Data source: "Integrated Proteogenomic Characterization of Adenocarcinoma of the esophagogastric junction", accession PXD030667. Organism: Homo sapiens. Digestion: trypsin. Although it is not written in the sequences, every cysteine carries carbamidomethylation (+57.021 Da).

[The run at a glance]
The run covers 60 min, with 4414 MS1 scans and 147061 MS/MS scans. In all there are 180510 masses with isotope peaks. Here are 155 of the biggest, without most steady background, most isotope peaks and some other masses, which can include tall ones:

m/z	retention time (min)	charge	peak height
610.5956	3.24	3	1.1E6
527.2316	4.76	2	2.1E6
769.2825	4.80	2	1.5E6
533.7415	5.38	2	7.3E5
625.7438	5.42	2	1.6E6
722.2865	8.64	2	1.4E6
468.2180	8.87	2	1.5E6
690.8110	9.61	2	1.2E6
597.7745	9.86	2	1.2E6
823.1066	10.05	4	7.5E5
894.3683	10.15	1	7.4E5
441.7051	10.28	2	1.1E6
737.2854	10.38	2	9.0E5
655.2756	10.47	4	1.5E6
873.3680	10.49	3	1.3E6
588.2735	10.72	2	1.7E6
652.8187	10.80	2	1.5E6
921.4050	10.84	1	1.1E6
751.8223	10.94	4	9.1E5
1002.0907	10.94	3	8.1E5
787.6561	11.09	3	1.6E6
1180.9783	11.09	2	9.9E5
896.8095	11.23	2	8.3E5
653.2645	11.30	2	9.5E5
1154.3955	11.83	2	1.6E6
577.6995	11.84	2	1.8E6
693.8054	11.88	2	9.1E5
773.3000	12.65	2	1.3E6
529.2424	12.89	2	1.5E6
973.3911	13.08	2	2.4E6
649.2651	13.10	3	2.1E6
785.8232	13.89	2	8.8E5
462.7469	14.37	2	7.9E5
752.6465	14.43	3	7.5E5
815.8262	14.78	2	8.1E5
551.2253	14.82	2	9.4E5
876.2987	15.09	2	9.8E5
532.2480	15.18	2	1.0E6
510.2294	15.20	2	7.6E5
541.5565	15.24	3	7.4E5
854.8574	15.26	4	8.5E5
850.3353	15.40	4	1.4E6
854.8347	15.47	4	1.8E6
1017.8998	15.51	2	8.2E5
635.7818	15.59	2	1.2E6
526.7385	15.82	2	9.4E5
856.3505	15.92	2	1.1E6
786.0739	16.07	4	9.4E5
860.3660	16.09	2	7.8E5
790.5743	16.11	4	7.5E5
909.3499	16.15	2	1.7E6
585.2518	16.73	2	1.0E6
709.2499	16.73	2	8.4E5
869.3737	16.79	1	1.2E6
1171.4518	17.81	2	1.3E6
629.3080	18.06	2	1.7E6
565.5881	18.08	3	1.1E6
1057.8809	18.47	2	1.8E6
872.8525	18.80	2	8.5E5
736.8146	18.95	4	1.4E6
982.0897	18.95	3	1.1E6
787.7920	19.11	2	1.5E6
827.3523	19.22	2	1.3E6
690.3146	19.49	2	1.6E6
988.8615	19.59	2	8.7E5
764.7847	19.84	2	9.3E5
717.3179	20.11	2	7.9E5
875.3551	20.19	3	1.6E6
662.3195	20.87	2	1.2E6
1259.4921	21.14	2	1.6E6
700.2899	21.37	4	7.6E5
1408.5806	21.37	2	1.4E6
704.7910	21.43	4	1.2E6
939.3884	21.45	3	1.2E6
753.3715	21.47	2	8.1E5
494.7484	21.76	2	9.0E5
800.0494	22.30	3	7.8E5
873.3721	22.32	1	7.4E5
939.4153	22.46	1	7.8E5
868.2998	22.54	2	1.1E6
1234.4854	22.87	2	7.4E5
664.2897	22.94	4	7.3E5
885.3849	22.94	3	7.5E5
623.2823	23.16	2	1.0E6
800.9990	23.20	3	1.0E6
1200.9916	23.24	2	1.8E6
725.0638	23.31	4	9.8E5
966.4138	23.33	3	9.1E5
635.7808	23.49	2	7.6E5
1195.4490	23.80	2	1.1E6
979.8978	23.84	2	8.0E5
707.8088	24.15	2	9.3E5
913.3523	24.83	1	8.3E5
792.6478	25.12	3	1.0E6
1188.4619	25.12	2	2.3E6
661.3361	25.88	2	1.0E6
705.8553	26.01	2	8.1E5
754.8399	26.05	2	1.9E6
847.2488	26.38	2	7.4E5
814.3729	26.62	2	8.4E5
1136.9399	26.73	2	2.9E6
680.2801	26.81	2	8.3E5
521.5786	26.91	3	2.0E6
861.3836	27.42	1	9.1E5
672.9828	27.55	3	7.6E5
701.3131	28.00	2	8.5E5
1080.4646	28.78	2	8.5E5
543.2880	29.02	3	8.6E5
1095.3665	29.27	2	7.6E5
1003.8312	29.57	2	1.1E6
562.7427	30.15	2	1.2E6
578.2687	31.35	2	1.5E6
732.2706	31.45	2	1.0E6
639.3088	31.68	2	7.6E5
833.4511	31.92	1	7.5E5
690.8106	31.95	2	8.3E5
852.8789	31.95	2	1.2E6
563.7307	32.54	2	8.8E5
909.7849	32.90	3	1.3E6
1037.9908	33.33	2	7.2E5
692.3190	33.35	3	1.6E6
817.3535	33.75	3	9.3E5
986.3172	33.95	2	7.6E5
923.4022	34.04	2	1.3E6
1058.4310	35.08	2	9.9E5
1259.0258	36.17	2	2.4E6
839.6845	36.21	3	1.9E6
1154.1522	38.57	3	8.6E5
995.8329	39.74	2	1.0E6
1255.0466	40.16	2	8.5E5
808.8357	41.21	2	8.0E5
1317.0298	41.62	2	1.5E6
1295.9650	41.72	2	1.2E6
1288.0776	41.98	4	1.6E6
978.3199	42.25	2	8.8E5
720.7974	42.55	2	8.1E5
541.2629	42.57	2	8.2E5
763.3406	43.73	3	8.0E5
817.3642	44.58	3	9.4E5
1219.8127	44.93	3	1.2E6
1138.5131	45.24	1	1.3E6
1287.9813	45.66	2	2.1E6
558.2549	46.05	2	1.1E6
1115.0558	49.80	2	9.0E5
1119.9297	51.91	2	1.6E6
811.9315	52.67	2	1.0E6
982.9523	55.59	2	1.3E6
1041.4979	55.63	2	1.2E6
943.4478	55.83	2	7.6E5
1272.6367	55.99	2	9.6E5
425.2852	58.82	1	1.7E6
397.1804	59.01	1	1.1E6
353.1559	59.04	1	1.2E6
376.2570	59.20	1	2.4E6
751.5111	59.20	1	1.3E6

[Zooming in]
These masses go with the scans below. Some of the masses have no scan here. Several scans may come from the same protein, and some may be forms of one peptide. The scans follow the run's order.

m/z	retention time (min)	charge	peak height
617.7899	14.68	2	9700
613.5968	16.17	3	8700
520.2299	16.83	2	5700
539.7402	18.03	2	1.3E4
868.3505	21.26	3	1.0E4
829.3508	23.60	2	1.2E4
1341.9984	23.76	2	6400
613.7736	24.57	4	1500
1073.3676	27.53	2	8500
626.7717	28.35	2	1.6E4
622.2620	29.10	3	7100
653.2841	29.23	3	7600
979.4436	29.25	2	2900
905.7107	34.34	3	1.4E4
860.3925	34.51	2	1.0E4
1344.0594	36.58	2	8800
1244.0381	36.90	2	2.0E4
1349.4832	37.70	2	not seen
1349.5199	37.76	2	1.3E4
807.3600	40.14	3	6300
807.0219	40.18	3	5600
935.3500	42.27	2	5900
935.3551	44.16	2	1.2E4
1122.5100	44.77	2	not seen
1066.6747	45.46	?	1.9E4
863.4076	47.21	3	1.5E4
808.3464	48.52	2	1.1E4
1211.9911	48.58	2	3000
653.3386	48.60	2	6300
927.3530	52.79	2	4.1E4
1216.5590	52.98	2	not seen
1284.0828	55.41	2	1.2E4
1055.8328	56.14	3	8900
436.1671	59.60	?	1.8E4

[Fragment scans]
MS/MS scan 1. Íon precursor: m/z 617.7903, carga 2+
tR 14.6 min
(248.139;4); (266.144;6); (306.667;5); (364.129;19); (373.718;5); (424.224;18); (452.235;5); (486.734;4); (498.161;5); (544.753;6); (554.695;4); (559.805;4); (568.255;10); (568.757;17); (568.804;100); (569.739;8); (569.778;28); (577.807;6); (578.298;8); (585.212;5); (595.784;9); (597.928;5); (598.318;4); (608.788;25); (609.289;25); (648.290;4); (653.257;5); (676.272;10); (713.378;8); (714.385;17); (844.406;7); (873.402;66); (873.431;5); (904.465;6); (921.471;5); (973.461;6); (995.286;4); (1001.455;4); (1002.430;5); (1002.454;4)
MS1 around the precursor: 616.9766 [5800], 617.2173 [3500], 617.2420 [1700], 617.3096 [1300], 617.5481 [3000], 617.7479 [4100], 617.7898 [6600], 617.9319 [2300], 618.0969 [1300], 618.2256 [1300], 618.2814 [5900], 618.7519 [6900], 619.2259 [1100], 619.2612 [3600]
Identified fragments: 713.378 y7, 676.272 b6, 1001.455 b9, 544.753 b10^2, 598.318 y6-H2O, 424.224 b4-H3PO4, 578.298 b6-H3PO4, 452.235 b9-H3PO4^2, 648.290 a6, 568.804 parent-H3PO4^2, 608.788 parent-H2O^2, 609.289 parent-NH3^2, 1002.454 b9 M+1
Rank 1: RTPS(ph)PGPVESK [favoured]; alternatively RT(ph)PSPGPVESK [outside chance]
From: Protein FAM83B (FAM83B, Q5T0W9)

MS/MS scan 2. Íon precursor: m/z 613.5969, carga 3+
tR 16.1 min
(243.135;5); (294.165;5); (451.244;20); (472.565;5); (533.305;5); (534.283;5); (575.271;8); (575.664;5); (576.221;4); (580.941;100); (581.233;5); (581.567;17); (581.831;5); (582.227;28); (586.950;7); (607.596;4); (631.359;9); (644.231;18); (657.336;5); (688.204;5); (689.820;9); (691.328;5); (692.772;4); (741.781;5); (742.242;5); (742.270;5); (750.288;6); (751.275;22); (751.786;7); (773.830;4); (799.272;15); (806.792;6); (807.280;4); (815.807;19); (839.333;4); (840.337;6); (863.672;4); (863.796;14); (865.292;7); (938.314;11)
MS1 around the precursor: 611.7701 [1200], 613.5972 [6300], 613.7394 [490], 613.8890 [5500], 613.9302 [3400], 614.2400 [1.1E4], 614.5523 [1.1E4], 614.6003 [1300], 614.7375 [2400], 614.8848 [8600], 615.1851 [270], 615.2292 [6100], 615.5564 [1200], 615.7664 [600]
Identified fragments: 533.305 y5, 451.244 y8^2, 689.820 y13^2, 294.165 b2, 938.314 b8, 840.337 b8-H3PO4, 580.941 parent-H3PO4^3, 607.596 parent-H2O^3
Rank 1: RHS(ph)SGSMDDRPSLSAR [favoured]; alternatively RHSS(ph)GSMDDRPSLSAR [outside chance]; alternatively RHSSGS(ph)MDDRPSLSAR [outside chance]
From: Small G protein signaling modulator 1 (SGSM1, Q2NKQ1)

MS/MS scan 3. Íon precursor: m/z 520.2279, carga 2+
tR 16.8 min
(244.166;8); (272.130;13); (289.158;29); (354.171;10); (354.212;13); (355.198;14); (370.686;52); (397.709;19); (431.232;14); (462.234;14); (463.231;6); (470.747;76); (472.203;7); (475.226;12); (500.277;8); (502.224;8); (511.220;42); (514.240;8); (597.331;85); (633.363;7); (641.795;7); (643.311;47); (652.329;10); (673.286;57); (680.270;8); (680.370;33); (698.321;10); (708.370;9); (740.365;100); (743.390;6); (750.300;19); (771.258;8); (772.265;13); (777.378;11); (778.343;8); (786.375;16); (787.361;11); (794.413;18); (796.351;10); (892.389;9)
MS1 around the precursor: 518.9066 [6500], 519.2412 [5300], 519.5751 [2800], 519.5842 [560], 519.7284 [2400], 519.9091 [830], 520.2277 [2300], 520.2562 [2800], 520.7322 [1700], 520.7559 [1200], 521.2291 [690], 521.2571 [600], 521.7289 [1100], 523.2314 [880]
Identified fragments: 244.166 y2, 500.277 y4, 597.331 y5, 778.343 y6, 892.389 y7, 354.212 y3-H2O, 355.198 y3-NH3, 680.370 y6-H3PO4, 794.413 y7-H3PO4, 397.709 y7-H3PO4^2, 698.321 b6-H3PO4, 511.220 parent-H2O^2
Rank 1: FNT(ph)PQQPK [secure]
From: Obg-like ATPase 1 (OLA1, Q9NTK5)

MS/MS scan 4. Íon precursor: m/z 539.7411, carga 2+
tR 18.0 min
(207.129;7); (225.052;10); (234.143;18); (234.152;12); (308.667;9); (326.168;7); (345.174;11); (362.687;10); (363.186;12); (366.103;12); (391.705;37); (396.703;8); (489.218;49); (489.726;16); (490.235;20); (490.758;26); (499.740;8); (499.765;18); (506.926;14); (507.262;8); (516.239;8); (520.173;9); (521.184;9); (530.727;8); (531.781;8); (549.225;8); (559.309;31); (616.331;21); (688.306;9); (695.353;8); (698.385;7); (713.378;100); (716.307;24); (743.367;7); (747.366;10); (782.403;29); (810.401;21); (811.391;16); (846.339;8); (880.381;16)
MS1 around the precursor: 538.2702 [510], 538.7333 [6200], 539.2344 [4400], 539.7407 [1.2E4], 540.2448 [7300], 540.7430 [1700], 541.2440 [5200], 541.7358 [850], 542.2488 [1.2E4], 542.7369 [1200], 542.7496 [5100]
Identified fragments: 234.143 y2, 363.186 y3, 559.309 y5, 616.331 y6, 308.667 y6^2, 713.378 y7, 880.381 y8, 489.218 y9^2, 366.103 b3, 520.173 b5, 716.307 b7, 345.174 y3-H2O, 782.403 y8-H3PO4, 391.705 y8-H3PO4^2, 747.366 b8-H3PO4, 688.306 a7, 490.758 parent-H3PO4^2, 326.168 internal-PVE
Rank 1: TPS(ph)PGPVESK [secure]
From: Protein FAM83B (FAM83B, Q5T0W9)

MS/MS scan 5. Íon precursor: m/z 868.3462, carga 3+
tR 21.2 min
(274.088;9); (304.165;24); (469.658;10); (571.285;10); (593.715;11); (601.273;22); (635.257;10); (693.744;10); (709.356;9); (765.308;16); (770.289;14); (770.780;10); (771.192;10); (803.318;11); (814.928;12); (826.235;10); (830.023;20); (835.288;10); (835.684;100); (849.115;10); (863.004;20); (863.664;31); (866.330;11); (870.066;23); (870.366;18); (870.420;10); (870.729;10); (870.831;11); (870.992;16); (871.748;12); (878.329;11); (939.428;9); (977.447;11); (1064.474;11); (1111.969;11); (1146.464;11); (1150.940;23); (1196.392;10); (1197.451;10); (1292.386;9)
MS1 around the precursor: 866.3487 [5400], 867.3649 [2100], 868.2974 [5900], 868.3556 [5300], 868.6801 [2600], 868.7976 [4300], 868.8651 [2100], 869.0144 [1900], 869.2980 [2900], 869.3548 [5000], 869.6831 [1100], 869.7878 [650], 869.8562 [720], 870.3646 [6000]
Identified fragments: 304.165 y2, 635.257 y5, 977.447 y8, 1064.474 y9, 601.273 y10^2, 770.289 b13^2, 1146.464 y20-H3PO4^2, 835.684 parent-H3PO4^3
Rank 1: RGSQS(ph)DEDSCSLHSQTLSEDER [outside chance]; alternatively RGS(ph)QSDEDSCSLHSQTLSEDER [outside chance]; alternatively RGSQSDEDSCS(ph)LHSQTLSEDER [outside chance]; alternatively RGSQSDEDS(ph)CSLHSQTLSEDER [outside chance]
From: BLOC-2 complex member HPS5 (HPS5, Q9UPZ3)

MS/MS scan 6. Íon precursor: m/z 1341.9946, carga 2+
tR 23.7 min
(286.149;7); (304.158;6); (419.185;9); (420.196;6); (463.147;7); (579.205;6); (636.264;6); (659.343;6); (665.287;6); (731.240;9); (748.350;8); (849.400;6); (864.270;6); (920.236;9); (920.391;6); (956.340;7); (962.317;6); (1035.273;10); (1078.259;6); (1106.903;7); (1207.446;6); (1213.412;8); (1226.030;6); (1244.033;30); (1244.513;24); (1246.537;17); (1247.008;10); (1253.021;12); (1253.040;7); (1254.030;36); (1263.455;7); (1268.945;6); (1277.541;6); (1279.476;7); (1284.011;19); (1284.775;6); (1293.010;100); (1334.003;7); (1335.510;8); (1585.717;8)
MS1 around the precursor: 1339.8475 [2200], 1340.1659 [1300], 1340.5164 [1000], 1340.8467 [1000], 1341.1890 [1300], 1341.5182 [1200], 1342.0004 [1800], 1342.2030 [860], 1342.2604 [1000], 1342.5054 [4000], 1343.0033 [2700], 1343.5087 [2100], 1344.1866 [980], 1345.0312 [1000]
Identified fragments: 304.158 y2, 419.185 y3, 748.350 y6, 849.400 y7, 920.236 b7, 1035.273 b8, 286.149 y2-H2O, 1293.010 parent-H3PO4^2
Rank 1: RGS(ph)QS(ph)DEDSCSLHSQTLSEDER [uncertain]; alternatively RGSQS(ph)DEDSCSLHS(ph)QTLSEDER [outside chance]
From: BLOC-2 complex member HPS5 (HPS5, Q9UPZ3), if the peptide is right

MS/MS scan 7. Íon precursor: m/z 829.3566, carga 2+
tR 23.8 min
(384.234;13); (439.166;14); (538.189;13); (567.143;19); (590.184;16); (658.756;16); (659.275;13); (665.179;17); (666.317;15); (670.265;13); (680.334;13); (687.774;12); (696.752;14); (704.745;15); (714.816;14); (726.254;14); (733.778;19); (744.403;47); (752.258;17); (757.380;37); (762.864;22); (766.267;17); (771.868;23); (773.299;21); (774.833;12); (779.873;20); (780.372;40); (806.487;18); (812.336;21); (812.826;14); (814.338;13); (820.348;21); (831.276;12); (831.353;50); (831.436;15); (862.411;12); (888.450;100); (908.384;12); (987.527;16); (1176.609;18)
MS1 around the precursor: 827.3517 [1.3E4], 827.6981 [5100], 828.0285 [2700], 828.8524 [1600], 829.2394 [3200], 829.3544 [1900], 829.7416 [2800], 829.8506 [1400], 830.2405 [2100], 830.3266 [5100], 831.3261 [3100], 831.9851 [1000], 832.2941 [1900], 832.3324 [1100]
Identified fragments: 744.403 y7, 831.436 y8, 888.450 y9, 987.527 y10, 567.143 b5-NH3, 752.258 b7-H2O, 780.372 parent-H3PO4^2, 820.348 parent-H2O^2
Rank 1: NSS(ph)NTSVGSPSNTIGR [outside chance]; alternatively NSSNT(ph)SVGSPSNTIGR [outside chance]; alternatively NS(ph)SNTSVGSPSNTIGR [outside chance]; alternatively NSSNTS(ph)VGSPSNTIGR [outside chance]
From: CLIP-associating protein 1 (CLASP1, Q7Z460)

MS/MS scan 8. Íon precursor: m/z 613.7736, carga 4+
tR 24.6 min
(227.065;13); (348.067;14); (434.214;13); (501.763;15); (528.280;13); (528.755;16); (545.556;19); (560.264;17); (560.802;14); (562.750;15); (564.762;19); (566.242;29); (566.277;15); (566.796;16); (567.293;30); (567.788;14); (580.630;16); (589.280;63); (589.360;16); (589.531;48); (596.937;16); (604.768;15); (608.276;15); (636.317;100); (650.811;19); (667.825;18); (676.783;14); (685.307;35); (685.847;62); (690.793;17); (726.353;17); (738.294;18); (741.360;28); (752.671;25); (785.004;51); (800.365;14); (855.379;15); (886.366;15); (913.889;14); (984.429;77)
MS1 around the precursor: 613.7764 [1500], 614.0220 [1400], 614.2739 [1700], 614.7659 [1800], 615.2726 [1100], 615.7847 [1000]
Identified fragments: 567.293 y5, 501.763 y9^2, 566.277 y10^2, 685.307 y12^2, 752.671 y19^3, 785.004 y20^3, 726.353 b6, 855.379 b7, 984.429 b8, 636.317 y12-H3PO4^2, 676.783 y12-NH3^2, 685.847 y13-H3PO4^2, 589.280 parent-H3PO4^4, 434.214 internal-HQAP, 589.531 parent-H3PO4^4 M+1
Rank 1: VPREEDEEVS(ph)AELGHQAPSHR [probable]
From: Sarcoplasmic reticulum histidine-rich calcium-binding protein (HRC, P23327)

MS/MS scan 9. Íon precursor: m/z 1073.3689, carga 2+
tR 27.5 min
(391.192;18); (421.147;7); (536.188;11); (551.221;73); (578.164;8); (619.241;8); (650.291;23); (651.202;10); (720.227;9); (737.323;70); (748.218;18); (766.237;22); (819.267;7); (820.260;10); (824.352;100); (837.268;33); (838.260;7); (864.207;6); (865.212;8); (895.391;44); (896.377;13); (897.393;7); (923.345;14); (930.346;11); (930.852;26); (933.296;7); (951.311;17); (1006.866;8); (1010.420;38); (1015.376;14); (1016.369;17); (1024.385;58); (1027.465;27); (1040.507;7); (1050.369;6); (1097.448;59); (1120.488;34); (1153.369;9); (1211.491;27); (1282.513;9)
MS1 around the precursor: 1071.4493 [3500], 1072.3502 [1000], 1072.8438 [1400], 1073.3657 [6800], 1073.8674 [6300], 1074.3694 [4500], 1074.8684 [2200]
Identified fragments: 391.192 y3, 551.221 y4, 650.291 y5, 737.323 y6, 824.352 y7, 895.391 y8, 1010.420 y9, 1097.448 y10, 1211.491 y11, 864.207 b7, 930.346 y17-H3PO4^2, 421.147 b4-H3PO4, 651.202 b6-H3PO4, 766.237 b7-H3PO4, 837.268 b8-H3PO4, 951.311 b9-H3PO4, 1153.369 b11-H3PO4, 1024.385 parent-H3PO4^2
Rank 1: GMYS(ph)DDDANSDASSVCSER [secure]
From: CLIP-associating protein 1 (CLASP1, Q7Z460)

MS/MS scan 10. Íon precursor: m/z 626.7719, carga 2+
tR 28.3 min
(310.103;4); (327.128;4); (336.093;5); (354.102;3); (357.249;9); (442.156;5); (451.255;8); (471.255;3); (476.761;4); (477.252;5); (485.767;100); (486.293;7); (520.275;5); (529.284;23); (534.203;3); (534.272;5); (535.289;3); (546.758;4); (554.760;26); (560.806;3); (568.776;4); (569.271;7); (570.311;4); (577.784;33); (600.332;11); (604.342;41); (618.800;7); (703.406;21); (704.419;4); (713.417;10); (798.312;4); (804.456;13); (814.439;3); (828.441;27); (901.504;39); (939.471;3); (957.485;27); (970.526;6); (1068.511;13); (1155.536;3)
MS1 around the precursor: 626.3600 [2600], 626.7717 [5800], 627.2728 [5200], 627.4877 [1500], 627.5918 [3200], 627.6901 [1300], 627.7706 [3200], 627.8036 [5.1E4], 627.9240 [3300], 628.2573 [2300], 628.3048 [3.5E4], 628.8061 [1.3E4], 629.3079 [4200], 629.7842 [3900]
Identified fragments: 357.249 y3, 486.293 y4, 600.332 y5, 713.417 y6, 828.441 y7, 957.485 y8, 939.471 y8-H2O, 1068.511 y9-NH3, 534.272 y9-H2O^2, 327.128 b3-H3PO4, 442.156 b4-H3PO4, 577.784 parent-H3PO4^2
Rank 1: S(ph)QEDLNEPIK [secure]
From: CLIP-associating protein 1 (CLASP1, Q7Z460)

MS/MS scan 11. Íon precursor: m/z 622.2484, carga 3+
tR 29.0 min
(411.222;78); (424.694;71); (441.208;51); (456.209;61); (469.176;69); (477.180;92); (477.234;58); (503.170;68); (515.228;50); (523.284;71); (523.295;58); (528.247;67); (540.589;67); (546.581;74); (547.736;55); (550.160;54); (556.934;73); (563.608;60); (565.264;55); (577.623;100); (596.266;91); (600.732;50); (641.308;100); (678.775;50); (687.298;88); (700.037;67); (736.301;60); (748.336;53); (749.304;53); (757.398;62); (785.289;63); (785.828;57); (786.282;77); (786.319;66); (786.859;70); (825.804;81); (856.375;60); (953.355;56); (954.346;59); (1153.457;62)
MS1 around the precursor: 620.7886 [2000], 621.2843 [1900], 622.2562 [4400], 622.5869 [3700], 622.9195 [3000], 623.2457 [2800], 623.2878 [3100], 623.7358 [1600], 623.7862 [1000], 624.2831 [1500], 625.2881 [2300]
Identified fragments: -
Rank 1: unidentified

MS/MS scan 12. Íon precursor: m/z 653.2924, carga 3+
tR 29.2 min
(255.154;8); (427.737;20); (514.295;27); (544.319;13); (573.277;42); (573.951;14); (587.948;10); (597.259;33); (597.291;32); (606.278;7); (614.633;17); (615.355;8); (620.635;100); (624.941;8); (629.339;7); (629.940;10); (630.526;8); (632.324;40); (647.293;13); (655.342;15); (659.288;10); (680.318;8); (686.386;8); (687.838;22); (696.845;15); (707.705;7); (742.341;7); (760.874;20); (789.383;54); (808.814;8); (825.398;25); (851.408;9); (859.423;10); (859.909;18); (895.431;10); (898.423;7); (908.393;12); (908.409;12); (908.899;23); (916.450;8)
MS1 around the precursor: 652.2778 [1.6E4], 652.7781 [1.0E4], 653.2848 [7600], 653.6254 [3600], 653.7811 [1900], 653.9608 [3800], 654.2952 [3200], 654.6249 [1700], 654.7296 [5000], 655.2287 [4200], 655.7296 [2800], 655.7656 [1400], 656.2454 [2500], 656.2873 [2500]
Identified fragments: 544.319 y6, 916.450 y9, 632.324 y12^2, 696.845 y13^2, 760.874 y14^2, 789.383 y15^2, 908.409 y17^2, 687.838 y13-H2O^2, 597.259 b7-H3PO4, 620.635 parent-H3PO4^3, 647.293 parent-H2O^3
Rank 1: AAS(ph)AGQEPLHNEELAGAGR [probable]
From: DDRGK domain-containing protein 1 (DDRGK1, Q96HY6)

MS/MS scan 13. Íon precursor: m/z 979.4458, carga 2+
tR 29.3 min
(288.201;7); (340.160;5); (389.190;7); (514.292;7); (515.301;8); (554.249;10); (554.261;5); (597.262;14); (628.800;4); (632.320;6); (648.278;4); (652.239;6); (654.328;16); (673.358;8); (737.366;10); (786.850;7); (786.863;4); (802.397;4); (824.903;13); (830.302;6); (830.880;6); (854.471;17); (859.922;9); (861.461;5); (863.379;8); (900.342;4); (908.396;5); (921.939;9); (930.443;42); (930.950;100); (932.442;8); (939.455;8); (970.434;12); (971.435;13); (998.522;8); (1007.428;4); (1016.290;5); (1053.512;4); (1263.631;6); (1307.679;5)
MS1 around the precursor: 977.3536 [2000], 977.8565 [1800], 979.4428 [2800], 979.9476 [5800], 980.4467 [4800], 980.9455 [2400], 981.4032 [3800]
Identified fragments: 673.358 y7, 802.397 y8, 1263.631 y12, 632.320 y12^2, 824.903 y16^2, 908.396 y17^2, 340.160 b5-H3PO4, 597.262 b7-H3PO4, 930.443 parent-H3PO4^2, 970.434 parent-H2O^2
Rank 1: AAS(ph)AGQEPLHNEELAGAGR [probable]
From: DDRGK domain-containing protein 1 (DDRGK1, Q96HY6)

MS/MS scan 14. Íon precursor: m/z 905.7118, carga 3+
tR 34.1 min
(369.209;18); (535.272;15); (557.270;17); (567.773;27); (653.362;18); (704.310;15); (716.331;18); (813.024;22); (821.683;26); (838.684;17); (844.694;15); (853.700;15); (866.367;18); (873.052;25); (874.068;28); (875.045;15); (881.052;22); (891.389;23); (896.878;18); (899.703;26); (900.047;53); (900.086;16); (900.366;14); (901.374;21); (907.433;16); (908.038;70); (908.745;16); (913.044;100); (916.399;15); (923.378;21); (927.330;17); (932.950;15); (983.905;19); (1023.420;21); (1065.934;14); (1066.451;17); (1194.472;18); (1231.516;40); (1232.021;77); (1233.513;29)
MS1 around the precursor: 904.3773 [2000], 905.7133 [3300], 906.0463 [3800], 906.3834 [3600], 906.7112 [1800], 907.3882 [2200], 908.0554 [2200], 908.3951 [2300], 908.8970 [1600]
Identified fragments: 896.878 y16^2, 923.378 b10, 653.362 b8-H3PO4, 1233.513 b24-H2O^2, 873.052 parent-H3PO4^3, 899.703 parent-H2O^3, 900.047 parent-NH3^3
Rank 1: ATGS(ph)AGLLGDPECEGSPPEHSPEQGR [outside chance]; alternatively ATGSAGLLGDPECEGSPPEHS(ph)PEQGR [outside chance]; alternatively AT(ph)GSAGLLGDPECEGSPPEHSPEQGR [outside chance]; alternatively ATGSAGLLGDPECEGS(ph)PPEHSPEQGR [outside chance]
From: Brefeldin A-inhibited guanine nucleotide-exchange protein 3 (ARFGEF3, Q5TH69), if the peptide is right

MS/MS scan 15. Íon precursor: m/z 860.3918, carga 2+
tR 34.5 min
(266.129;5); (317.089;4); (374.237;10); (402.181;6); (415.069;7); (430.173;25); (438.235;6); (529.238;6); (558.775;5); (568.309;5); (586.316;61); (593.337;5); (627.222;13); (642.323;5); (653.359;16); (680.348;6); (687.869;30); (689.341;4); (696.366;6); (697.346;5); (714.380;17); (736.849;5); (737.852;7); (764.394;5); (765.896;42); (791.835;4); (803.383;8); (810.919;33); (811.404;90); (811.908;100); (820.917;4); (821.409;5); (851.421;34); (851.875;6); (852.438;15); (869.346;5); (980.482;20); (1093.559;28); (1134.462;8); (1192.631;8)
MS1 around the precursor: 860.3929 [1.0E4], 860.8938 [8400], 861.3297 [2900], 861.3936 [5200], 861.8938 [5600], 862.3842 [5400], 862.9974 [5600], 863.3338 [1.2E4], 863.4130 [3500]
Identified fragments: 374.237 y3, 586.316 y5, 714.380 y6, 851.421 y7, 980.482 y8, 1093.559 y9, 1192.631 y10, 653.359 y11^2, 736.849 y12^2, 415.069 b3, 627.222 b5, 869.346 b7, 1134.462 b9, 568.309 y5-H2O, 696.366 y6-H2O, 697.346 y6-NH3, 687.869 y12-H3PO4^2, 317.089 b3-H3PO4, 430.173 b4-H3PO4, 529.238 b5-H3PO4, 642.323 b6-H3PO4, 811.404 parent-H3PO4^2, 851.875 parent-NH3^2, 811.908 parent-H3PO4^2 M+1
Rank 1: SCS(ph)LVLEHQPDNIK [secure]
From: Peptidyl-prolyl cis-trans isomerase FKBP8 (FKBP8, Q14318)

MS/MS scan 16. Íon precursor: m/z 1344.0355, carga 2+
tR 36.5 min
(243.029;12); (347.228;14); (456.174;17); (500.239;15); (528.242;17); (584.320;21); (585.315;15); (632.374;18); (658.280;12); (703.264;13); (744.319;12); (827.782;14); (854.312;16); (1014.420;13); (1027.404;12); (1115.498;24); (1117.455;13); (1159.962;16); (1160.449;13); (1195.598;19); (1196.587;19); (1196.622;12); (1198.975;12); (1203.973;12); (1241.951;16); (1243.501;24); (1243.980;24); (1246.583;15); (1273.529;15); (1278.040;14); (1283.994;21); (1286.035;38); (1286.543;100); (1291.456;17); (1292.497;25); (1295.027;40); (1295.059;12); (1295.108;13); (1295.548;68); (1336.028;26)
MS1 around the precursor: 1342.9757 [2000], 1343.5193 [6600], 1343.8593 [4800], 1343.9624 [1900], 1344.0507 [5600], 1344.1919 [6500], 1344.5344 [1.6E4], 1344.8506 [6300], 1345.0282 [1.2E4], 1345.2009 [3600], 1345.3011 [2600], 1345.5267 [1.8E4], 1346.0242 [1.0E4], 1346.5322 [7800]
Identified fragments: 584.320 y4, 1115.498 y9, 1295.059 parent-H3PO4^2
Rank 1: S(ph)PQGSAESTSSDKDDDEATDYVFR [outside chance]; alternatively SPQGSAESTSS(ph)DKDDDEATDYVFR [outside chance]; alternatively SPQGSAESTS(ph)SDKDDDEATDYVFR [outside chance]
From: Small G protein signaling modulator 1 (SGSM1, Q2NKQ1), if the peptide is right

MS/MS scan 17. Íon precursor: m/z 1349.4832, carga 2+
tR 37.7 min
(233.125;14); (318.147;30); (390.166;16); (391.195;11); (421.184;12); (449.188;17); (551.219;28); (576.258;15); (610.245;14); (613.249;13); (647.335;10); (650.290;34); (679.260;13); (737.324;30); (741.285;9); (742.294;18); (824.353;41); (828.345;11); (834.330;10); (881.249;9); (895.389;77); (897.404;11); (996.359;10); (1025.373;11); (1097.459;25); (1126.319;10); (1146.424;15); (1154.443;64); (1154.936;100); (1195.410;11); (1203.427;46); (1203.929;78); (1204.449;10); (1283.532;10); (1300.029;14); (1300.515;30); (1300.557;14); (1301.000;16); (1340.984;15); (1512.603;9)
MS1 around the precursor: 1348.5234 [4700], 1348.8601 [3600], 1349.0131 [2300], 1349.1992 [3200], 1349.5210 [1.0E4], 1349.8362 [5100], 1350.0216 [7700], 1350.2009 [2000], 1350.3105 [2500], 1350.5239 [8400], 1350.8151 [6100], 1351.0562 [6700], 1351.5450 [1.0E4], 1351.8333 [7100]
Against scan 9, the neutral mass is about 552.23 Da heavier. Shared peaks include scan 9's y3, y4, y5, y6, y7, y8 and y10.
Identified fragments: 391.195 y3, 551.219 y4, 650.290 y5, 737.324 y6, 824.353 y7, 895.389 y8, 1097.459 y10, 1512.603 y14, 1203.427 y21^2, 390.166 b3, 610.245 b5, 741.285 b6, 1154.443 y21-H3PO4^2, 1300.515 parent-H3PO4^2, 1340.984 parent-NH3^2, 318.147 internal-PYG, 1154.936 y21-H3PO4^2 M+1, 1203.929 y21^2 M+1
Rank 1: YEPYGMYS(ph)DDDANSDASSVCSER [probable]
From: CLIP-associating protein 1 (CLASP1, Q7Z460)

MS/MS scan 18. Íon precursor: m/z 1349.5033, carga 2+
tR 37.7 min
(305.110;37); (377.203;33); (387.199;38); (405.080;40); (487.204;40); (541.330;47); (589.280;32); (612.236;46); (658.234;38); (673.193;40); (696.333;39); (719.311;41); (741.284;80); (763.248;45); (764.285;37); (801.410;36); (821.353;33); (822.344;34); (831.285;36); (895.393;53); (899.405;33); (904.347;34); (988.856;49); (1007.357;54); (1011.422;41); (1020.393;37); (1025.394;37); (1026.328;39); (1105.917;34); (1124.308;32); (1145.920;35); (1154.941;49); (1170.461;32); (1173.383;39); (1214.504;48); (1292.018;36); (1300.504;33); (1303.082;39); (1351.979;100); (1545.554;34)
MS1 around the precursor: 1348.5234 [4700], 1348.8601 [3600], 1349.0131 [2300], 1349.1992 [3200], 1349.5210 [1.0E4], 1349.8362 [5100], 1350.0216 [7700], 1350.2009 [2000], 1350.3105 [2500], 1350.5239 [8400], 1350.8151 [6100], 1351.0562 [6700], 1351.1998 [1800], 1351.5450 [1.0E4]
Identified fragments: 741.284 b6, 904.347 b7, 719.311 y6-H3PO4, 1105.917 y20-H3PO4^2, 1145.920 y20-H2O^2, 1300.504 parent-H3PO4^2
Rank 1: YEPYGMYSDDDANSDASSVCS(ph)ER [outside chance]; alternatively YEPYGMYSDDDANS(ph)DASSVCSER [outside chance]; alternatively YEPYGMYS(ph)DDDANSDASSVCSER [outside chance]; alternatively YEPYGMYSDDDANSDASS(ph)VCSER [outside chance]
From: CLIP-associating protein 1 (CLASP1, Q7Z460), if the peptide is right

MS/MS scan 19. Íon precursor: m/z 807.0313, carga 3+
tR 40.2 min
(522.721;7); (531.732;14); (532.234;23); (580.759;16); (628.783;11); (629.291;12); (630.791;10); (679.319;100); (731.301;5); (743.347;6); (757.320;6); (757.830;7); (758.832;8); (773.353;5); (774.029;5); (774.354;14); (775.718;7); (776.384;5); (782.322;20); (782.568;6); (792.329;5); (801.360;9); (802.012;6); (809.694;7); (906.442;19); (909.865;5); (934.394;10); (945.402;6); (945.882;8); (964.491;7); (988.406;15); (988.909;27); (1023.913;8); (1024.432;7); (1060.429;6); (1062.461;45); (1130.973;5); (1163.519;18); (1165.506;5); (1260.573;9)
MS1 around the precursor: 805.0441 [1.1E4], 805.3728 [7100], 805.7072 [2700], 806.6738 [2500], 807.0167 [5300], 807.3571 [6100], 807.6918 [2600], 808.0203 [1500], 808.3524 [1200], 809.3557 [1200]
Identified fragments: 906.442 y8, 1163.519 y10, 1260.573 y11, 630.791 y11^2, 679.319 y12^2, 743.347 y13^2, 934.394 b8, 1062.461 b9, 531.732 b9^2, 628.783 b11^2, 757.320 b13^2, 522.721 b9-H2O^2, 801.360 parent-NH3^3
Rank 1: TPSLRS(ph)PDQPPPCPQFMAQGK [uncertain]; alternatively T(ph)PSLRSPDQPPPCPQFMAQGK [outside chance]; alternatively TPS(ph)LRSPDQPPPCPQFMAQGK [outside chance]
From: Isoform Gamma of Paxillin (PXN, P49023-3)

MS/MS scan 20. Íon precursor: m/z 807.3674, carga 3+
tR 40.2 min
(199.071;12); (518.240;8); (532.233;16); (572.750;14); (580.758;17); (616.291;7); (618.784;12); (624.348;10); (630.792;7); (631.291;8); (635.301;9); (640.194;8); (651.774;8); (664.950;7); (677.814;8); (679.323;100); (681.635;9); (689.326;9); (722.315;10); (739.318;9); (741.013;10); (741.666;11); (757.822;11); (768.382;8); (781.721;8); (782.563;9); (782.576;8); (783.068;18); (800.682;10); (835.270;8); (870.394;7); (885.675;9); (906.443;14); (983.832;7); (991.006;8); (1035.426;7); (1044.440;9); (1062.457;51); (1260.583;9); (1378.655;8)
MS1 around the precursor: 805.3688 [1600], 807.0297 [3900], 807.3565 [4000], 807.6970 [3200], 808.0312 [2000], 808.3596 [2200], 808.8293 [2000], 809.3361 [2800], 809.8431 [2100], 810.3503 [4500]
Identified fragments: 906.443 y8, 1260.583 y11, 630.792 y11^2, 679.323 y12^2, 635.301 b5, 722.315 b6, 1062.457 b9, 1044.440 b18^2, 624.348 b6-H3PO4, 1035.426 b18-H2O^2, 631.291 y11^2 M+1
Rank 1: T(ph)PSLRSPDQPPPCPQFMAQGK picked at isotope +1 [uncertain]; alternatively TPSLRS(ph)PDQPPPCPQFMAQGK picked at isotope +1 [outside chance]; alternatively TPS(ph)LRSPDQPPPCPQFMAQGK picked at isotope +1 [outside chance]
From: Isoform Gamma of Paxillin (PXN, P49023-3), if the peptide is right

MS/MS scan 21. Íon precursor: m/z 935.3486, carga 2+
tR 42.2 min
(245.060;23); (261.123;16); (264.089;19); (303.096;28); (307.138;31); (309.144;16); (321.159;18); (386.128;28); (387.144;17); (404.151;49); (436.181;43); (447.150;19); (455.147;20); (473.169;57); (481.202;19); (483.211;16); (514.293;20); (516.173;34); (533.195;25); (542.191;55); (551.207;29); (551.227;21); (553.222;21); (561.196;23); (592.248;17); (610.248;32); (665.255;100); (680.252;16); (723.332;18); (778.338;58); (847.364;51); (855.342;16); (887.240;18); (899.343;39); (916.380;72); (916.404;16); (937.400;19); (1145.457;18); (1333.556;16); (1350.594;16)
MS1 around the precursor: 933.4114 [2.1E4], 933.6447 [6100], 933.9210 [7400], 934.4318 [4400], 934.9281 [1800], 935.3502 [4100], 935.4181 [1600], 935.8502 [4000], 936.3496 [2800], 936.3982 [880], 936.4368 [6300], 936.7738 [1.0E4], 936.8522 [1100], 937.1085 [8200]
Identified fragments: 307.138 y2, 436.181 y3, 551.207 y4, 665.255 y5, 778.338 y6, 1145.457 y9, 303.096 b2, 404.151 b3, 533.195 y4-H2O, 847.364 y7-H2O, 473.169 b4-H2O, 261.123 internal-M(ox)L, 481.202 internal-LS(ph)SL
Rank 1: (ac)-METSSM(ox)LS(ph)SLNDECK [uncertain]; alternatively (ac)-METSSM(ox)LSS(ph)LNDECK [outside chance]; alternatively (ac)-METS(ph)SM(ox)LSSLNDECK [outside chance]
From: Protein FAM83B (FAM83B, Q5T0W9)

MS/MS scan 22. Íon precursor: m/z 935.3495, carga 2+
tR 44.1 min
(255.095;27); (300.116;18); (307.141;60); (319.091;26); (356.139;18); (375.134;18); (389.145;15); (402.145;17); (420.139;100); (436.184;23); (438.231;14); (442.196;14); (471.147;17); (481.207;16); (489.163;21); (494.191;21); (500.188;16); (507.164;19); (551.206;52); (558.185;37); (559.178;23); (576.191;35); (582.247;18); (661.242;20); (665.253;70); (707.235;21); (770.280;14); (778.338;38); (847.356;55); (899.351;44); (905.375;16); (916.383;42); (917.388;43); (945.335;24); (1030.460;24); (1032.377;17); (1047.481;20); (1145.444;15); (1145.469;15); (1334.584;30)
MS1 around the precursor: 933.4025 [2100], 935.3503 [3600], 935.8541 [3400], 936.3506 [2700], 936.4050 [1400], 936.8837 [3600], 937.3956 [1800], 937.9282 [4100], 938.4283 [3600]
Identified fragments: 307.141 y2, 436.184 y3, 551.206 y4, 665.253 y5, 778.338 y6, 945.335 y7, 1032.377 y8, 1145.444 y9, 319.091 b2, 420.139 b3, 507.164 b4, 847.356 y7-H3PO4, 1047.481 y9-H3PO4, 255.095 b2-CH4SO, 489.163 b4-H2O, 576.191 b5-H2O, 661.242 b6-CH4SO, 707.235 b6-H2O
Rank 1: (ac)-M(ox)ETSSMLSS(ph)LNDECK [probable]; alternatively (ac)-M(ox)ETSSMLS(ph)SLNDECK [outside chance]
From: Protein FAM83B (FAM83B, Q5T0W9)

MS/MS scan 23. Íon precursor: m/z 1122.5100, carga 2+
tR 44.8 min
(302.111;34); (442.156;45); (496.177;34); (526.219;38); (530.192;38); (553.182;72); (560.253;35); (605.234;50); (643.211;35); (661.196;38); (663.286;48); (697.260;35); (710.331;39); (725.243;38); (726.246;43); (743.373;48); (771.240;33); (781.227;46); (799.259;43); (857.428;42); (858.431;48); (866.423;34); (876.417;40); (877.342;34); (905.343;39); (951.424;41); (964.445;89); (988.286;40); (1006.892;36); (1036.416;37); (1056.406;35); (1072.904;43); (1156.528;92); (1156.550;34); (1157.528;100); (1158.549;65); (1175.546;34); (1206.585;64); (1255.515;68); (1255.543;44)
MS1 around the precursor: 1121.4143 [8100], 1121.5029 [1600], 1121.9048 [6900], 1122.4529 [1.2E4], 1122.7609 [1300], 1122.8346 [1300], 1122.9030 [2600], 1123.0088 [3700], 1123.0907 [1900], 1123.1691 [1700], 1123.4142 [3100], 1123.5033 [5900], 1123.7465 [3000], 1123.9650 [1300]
Identified fragments: 663.286 y6, 964.445 y9, 1206.585 y11, 710.331 y13-NH3^2
Rank 1: LLETS(ph)PSTEEITLSESDNAK [outside chance]; alternatively LLETSPS(ph)TEEITLSESDNAK [outside chance]; alternatively SCSRKMNSSGCLSEEVGSLR [outside chance]; alternatively LLET(ph)SPSTEEITLSESDNAK [outside chance]
From: Adhesion G-protein coupled receptor G7 (ADGRG7, Q96K78), if the peptide is right

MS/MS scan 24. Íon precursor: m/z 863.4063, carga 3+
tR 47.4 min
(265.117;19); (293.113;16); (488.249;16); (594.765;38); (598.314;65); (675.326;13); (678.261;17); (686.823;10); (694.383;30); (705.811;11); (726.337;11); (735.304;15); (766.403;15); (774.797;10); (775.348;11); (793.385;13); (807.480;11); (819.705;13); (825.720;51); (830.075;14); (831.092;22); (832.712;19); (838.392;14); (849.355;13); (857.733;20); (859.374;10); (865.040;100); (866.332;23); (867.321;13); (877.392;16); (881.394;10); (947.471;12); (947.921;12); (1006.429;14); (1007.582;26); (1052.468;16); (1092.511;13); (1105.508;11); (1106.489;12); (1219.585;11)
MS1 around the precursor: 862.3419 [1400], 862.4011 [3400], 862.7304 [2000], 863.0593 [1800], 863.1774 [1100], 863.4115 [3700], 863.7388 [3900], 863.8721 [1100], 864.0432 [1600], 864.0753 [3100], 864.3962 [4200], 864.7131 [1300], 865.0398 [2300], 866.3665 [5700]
Identified fragments: 694.383 y6, 1007.582 y9, 867.321 b7, 947.921 b17^2, 857.733 parent-NH3^3
Rank 1: REGS(ph)LEDPQTDSSVSLLPHLEAK [uncertain]
From: Cardiotrophin-1 (CTF1, Q16619), if the peptide is right

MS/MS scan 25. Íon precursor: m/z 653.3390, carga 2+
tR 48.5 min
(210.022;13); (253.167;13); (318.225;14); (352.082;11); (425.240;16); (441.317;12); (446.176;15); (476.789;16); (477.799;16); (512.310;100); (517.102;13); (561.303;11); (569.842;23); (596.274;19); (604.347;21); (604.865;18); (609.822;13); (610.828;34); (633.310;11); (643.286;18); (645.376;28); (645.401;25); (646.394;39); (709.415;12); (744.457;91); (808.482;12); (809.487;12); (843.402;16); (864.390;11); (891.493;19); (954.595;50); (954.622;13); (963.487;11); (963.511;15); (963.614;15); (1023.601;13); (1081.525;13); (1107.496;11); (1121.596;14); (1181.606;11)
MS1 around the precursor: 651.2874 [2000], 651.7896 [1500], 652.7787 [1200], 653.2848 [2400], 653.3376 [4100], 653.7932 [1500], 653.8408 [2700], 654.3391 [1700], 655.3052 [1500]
Identified fragments: 645.401 y6, 744.457 y7, 954.595 y9, 477.799 y9^2, 1121.596 y10, 561.303 y10^2, 609.822 y11^2, 1023.601 y10-H3PO4, 512.310 y10-H3PO4^2, 643.286 b6-H2O, 843.402 b8-H2O, 891.493 b9-H3PO4, 604.347 parent-H3PO4^2
Rank 1: SPS(ph)PLVSLQAVK [secure]
From: BLOC-2 complex member HPS5 (HPS5, Q9UPZ3)

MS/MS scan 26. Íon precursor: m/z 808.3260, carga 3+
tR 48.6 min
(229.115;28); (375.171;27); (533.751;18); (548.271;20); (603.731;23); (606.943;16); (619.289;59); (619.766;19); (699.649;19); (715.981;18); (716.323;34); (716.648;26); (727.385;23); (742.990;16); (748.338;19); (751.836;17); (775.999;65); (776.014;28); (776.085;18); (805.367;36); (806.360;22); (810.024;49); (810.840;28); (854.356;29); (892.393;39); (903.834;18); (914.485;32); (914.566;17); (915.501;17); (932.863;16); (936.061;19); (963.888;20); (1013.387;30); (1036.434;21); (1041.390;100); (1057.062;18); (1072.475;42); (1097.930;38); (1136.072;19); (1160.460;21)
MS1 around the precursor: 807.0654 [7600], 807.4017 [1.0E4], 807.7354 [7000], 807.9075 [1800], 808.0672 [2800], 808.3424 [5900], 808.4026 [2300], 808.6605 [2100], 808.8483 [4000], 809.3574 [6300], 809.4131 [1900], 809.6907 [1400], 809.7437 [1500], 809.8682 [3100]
Identified fragments: 619.289 y5, 748.338 y6, 805.367 y7, 892.393 y8, 603.731 y10^2, 932.863 y16^2, 1041.390 y18^2, 1097.930 y19^2, 229.115 b2, 963.888 y17-H3PO4^2
Rank 1: DLLGCFHSGTES(ph)FSGEGCQVR [uncertain]; alternatively DLLGCFHS(ph)GTESFSGEGCQVR [outside chance]; alternatively DLLGCFHSGT(ph)ESFSGEGCQVR [outside chance]
From: Brefeldin A-inhibited guanine nucleotide-exchange protein 3 (ARFGEF3, Q5TH69)

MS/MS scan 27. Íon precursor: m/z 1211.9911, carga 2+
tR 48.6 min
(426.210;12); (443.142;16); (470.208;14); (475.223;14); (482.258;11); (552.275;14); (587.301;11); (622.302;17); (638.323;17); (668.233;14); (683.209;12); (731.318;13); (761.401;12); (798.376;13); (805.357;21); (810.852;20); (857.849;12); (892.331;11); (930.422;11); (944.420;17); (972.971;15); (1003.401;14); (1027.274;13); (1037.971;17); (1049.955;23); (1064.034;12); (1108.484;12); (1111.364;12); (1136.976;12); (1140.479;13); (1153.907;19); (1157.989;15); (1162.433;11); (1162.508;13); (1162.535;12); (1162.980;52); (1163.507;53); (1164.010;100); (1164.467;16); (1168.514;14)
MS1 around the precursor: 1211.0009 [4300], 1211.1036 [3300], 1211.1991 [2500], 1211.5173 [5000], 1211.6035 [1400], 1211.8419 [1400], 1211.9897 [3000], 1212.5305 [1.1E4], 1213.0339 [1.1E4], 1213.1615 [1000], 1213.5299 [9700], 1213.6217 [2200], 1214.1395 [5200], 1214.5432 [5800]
Identified fragments: 805.357 y7, 930.422 b8, 731.318 y6-NH3, 1108.484 y10-H3PO4
Rank 1: DLLGCFHSGTESFS(ph)GEGCQVR [uncertain]; alternatively DLLGCFHSGTES(ph)FSGEGCQVR [outside chance]
From: Brefeldin A-inhibited guanine nucleotide-exchange protein 3 (ARFGEF3, Q5TH69), if the peptide is right

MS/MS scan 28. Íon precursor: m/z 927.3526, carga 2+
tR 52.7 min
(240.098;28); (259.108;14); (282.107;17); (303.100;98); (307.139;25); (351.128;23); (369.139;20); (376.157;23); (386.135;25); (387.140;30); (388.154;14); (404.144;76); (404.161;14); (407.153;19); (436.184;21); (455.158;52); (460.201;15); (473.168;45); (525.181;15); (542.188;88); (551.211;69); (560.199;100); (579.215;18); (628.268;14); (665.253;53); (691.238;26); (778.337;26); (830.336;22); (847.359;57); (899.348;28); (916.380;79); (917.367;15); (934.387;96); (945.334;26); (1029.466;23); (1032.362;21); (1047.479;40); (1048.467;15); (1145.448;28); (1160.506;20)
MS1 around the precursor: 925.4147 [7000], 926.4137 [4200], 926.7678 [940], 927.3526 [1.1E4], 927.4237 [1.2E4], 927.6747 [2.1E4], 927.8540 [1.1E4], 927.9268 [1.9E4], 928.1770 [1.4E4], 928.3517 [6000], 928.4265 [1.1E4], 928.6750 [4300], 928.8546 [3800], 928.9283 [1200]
Compared with scan 22, this peptide measures about 15.99 Da lighter. The peaks in common include that scan's y2, y3, y4, y5, y6, y7, y8 and y9. Shifted by that mass: scan 22's b2 to 303.100, b3 to 404.144.
Identified fragments: 307.139 y2, 436.184 y3, 551.211 y4, 665.253 y5, 778.337 y6, 945.334 y7, 473.168 y7^2, 1032.362 y8, 1145.448 y9, 303.100 b2, 404.144 b3, 847.359 y7-H3PO4, 934.387 y8-H3PO4, 1047.479 y9-H3PO4, 386.135 b3-H2O, 560.199 b5-H2O, 691.238 b6-H2O, 376.157 a3
Rank 1: (ac)-METSSMLSS(ph)LNDECK [probable]; alternatively (ac)-METSSMLS(ph)SLNDECK [outside chance]
From: Protein FAM83B (FAM83B, Q5T0W9)

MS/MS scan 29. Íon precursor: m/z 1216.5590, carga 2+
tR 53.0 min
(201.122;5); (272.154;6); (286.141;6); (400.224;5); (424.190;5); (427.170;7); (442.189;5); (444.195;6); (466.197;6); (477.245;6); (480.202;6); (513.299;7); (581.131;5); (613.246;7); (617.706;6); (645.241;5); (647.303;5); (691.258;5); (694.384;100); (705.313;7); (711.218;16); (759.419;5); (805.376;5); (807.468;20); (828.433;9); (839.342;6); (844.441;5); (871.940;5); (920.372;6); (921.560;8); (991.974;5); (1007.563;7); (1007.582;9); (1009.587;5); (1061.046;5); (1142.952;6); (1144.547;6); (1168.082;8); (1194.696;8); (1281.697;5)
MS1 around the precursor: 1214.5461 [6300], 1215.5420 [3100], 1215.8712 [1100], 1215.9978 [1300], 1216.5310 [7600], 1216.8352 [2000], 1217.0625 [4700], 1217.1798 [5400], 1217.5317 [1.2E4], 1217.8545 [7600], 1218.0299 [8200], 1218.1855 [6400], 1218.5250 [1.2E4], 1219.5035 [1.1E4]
Identified fragments: 694.384 y6, 807.468 y7, 1007.582 y9, 711.218 b6, 201.122 y2-NH3, 613.246 b6-H3PO4, 477.245 internal-PHLE
Rank 1: EGS(ph)LEDPQTDSSVSLLPHLEAK [uncertain]; alternatively EGSLEDPQTDSS(ph)VSLLPHLEAK [outside chance]; alternatively EGSLEDPQTDS(ph)SVSLLPHLEAK [outside chance]
From: Cardiotrophin-1 (CTF1, Q16619), if the peptide is right

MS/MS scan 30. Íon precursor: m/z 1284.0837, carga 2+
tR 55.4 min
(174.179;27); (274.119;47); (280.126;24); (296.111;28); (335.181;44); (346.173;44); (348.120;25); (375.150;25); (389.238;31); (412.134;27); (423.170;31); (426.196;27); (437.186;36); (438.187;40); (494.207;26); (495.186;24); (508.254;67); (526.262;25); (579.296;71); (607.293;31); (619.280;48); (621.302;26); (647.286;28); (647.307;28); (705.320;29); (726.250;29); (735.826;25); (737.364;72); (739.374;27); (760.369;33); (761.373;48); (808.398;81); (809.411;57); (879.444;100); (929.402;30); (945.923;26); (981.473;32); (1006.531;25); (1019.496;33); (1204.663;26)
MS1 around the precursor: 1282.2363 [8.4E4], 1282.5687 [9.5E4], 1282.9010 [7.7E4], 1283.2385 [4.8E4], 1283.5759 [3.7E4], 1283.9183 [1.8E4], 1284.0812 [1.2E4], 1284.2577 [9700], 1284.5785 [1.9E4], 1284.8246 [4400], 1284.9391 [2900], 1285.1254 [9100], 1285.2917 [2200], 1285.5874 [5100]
Identified fragments: -
Rank 1: no confident match
A peptide near this m/z would explain some peaks: LCYVALDFEQEM(ox)ATAASSSSLEK (2+, m/z 1283.60): 389.238 y3, 437.186 b3, 607.293 b5, 737.364 y7, 879.444 y9

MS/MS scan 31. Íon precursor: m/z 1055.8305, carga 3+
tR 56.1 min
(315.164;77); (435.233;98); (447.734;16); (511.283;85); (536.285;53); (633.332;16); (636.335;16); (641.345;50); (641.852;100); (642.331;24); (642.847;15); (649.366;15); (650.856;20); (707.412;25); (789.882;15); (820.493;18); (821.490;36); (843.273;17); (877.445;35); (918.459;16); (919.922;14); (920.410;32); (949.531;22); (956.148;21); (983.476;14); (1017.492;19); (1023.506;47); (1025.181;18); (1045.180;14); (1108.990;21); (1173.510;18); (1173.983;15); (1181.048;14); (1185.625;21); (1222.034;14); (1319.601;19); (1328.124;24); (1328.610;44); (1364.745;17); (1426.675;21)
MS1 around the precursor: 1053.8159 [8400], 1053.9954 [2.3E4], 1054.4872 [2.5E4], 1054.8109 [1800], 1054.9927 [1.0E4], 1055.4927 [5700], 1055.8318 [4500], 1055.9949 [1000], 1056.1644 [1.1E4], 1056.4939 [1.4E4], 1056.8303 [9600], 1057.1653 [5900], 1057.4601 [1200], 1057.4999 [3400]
Identified fragments: 435.233 y3, 536.285 y4, 649.366 y5, 877.445 y7, 641.345 y11^2, 919.922 y15^2, 1108.990 y18^2, 1173.510 y19^2, 1328.124 y22^2, 315.164 b3, 511.283 b5, 707.412 b7, 820.493 b8, 949.531 b9, 1364.745 y12-H3PO4, 1181.048 y20-H3PO4^2, 1319.601 y22-NH3^2, 633.332 internal-PPPLNN
Rank 1: NSLPVPVLETYNTCDT(ph)PPPLNNLTPYR [favoured]; alternatively NSLPVPVLETY(ph)NTCDTPPPLNNLTPYR [outside chance]; alternatively NSLPVPVLETYNT(ph)CDTPPPLNNLTPYR [outside chance]
From: Actin-binding protein WASF2 (WASF2, Q9Y6W5)

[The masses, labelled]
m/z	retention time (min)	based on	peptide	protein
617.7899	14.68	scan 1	RTPS(ph)PGPVESK (site uncertain)	FAM83B
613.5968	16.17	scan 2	RHS(ph)SGSMDDRPSLSAR (site uncertain)	SGSM1
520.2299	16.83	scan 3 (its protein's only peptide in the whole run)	FNT(ph)PQQPK	OLA1 (rests on one peptide)
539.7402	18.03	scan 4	TPS(ph)PGPVESK	FAM83B
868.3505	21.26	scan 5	RGSQS(ph)DEDSCSLHSQTLSEDER (site uncertain)	HPS5
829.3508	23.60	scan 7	NSS(ph)NTSVGSPSNTIGR (site uncertain)	CLASP1
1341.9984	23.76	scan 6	RGS(ph)QS(ph)DEDSCSLHSQTLSEDER (uncertain)	HPS5, if the peptide is right
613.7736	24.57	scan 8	VPREEDEEVS(ph)AELGHQAPSHR	HRC
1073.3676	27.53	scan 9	GMYS(ph)DDDANSDASSVCSER	CLASP1
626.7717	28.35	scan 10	S(ph)QEDLNEPIK	CLASP1
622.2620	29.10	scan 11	unlabelled	-
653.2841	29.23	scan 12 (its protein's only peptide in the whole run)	AAS(ph)AGQEPLHNEELAGAGR	DDRGK1 (rests on one peptide)
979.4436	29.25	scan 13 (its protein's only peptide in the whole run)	AAS(ph)AGQEPLHNEELAGAGR	DDRGK1 (rests on one peptide)
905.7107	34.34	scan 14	ATGS(ph)AGLLGDPECEGSPPEHSPEQGR (only a guess)	ARFGEF3, if the peptide is right
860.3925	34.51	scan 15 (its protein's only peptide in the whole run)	SCS(ph)LVLEHQPDNIK	FKBP8 (rests on one peptide)
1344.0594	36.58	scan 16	S(ph)PQGSAESTSSDKDDDEATDYVFR (only a guess)	SGSM1, if the peptide is right
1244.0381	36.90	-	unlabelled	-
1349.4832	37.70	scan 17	YEPYGMYS(ph)DDDANSDASSVCSER	CLASP1
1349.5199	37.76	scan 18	YEPYGMYSDDDANSDASSVCS(ph)ER (only a guess)	CLASP1, if the peptide is right
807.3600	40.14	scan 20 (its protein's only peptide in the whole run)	T(ph)PSLRSPDQPPPCPQFMAQGK picked at isotope +1 (only a guess)	PXN, if the peptide is right (rests on one peptide)
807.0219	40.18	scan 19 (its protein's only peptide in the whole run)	TPSLRS(ph)PDQPPPCPQFMAQGK (site uncertain)	PXN (rests on one peptide)
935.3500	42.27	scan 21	(ac)-METSSM(ox)LS(ph)SLNDECK (site uncertain)	FAM83B
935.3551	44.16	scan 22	(ac)-M(ox)ETSSMLSS(ph)LNDECK (site uncertain)	FAM83B
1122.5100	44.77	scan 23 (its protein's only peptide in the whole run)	LLETS(ph)PSTEEITLSESDNAK (only a guess)	ADGRG7, if the peptide is right (rests on one peptide)
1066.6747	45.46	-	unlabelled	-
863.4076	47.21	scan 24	REGS(ph)LEDPQTDSSVSLLPHLEAK (uncertain)	CTF1, if the peptide is right
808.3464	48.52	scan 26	DLLGCFHSGTES(ph)FSGEGCQVR (site uncertain)	ARFGEF3
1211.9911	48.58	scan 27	DLLGCFHSGTESFS(ph)GEGCQVR (only a guess)	ARFGEF3, if the peptide is right
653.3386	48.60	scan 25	SPS(ph)PLVSLQAVK	HPS5
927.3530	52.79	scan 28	(ac)-METSSMLSS(ph)LNDECK (site uncertain)	FAM83B
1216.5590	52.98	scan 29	EGS(ph)LEDPQTDSSVSLLPHLEAK (only a guess)	CTF1, if the peptide is right
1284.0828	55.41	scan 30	unlabelled	-
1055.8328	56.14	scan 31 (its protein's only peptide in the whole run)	NSLPVPVLETYNTCDT(ph)PPPLNNLTPYR (site uncertain)	WASF2 (rests on one peptide)
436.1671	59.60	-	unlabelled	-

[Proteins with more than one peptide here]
- Scans 1, 4, 21, 22 and 28: 3 peptides of Protein FAM83B (FAM83B, Q5T0W9). These scans cover residues 1-15 and 866-876 of its 1011 residues.
- Scans 5 and 25: 2 peptides of BLOC-2 complex member HPS5 (HPS5, Q9UPZ3). These scans cover residues 459-480 and 532-543 of its 1129 residues. Scan 6 may belong here too.
- Scans 7, 9, 10 and 17: 4 peptides of CLIP-associating protein 1 (CLASP1, Q7Z460). These scans cover residues 816-838, 1083-1098 and 1196-1205 of its 1538 residues. Scan 18 may belong here too.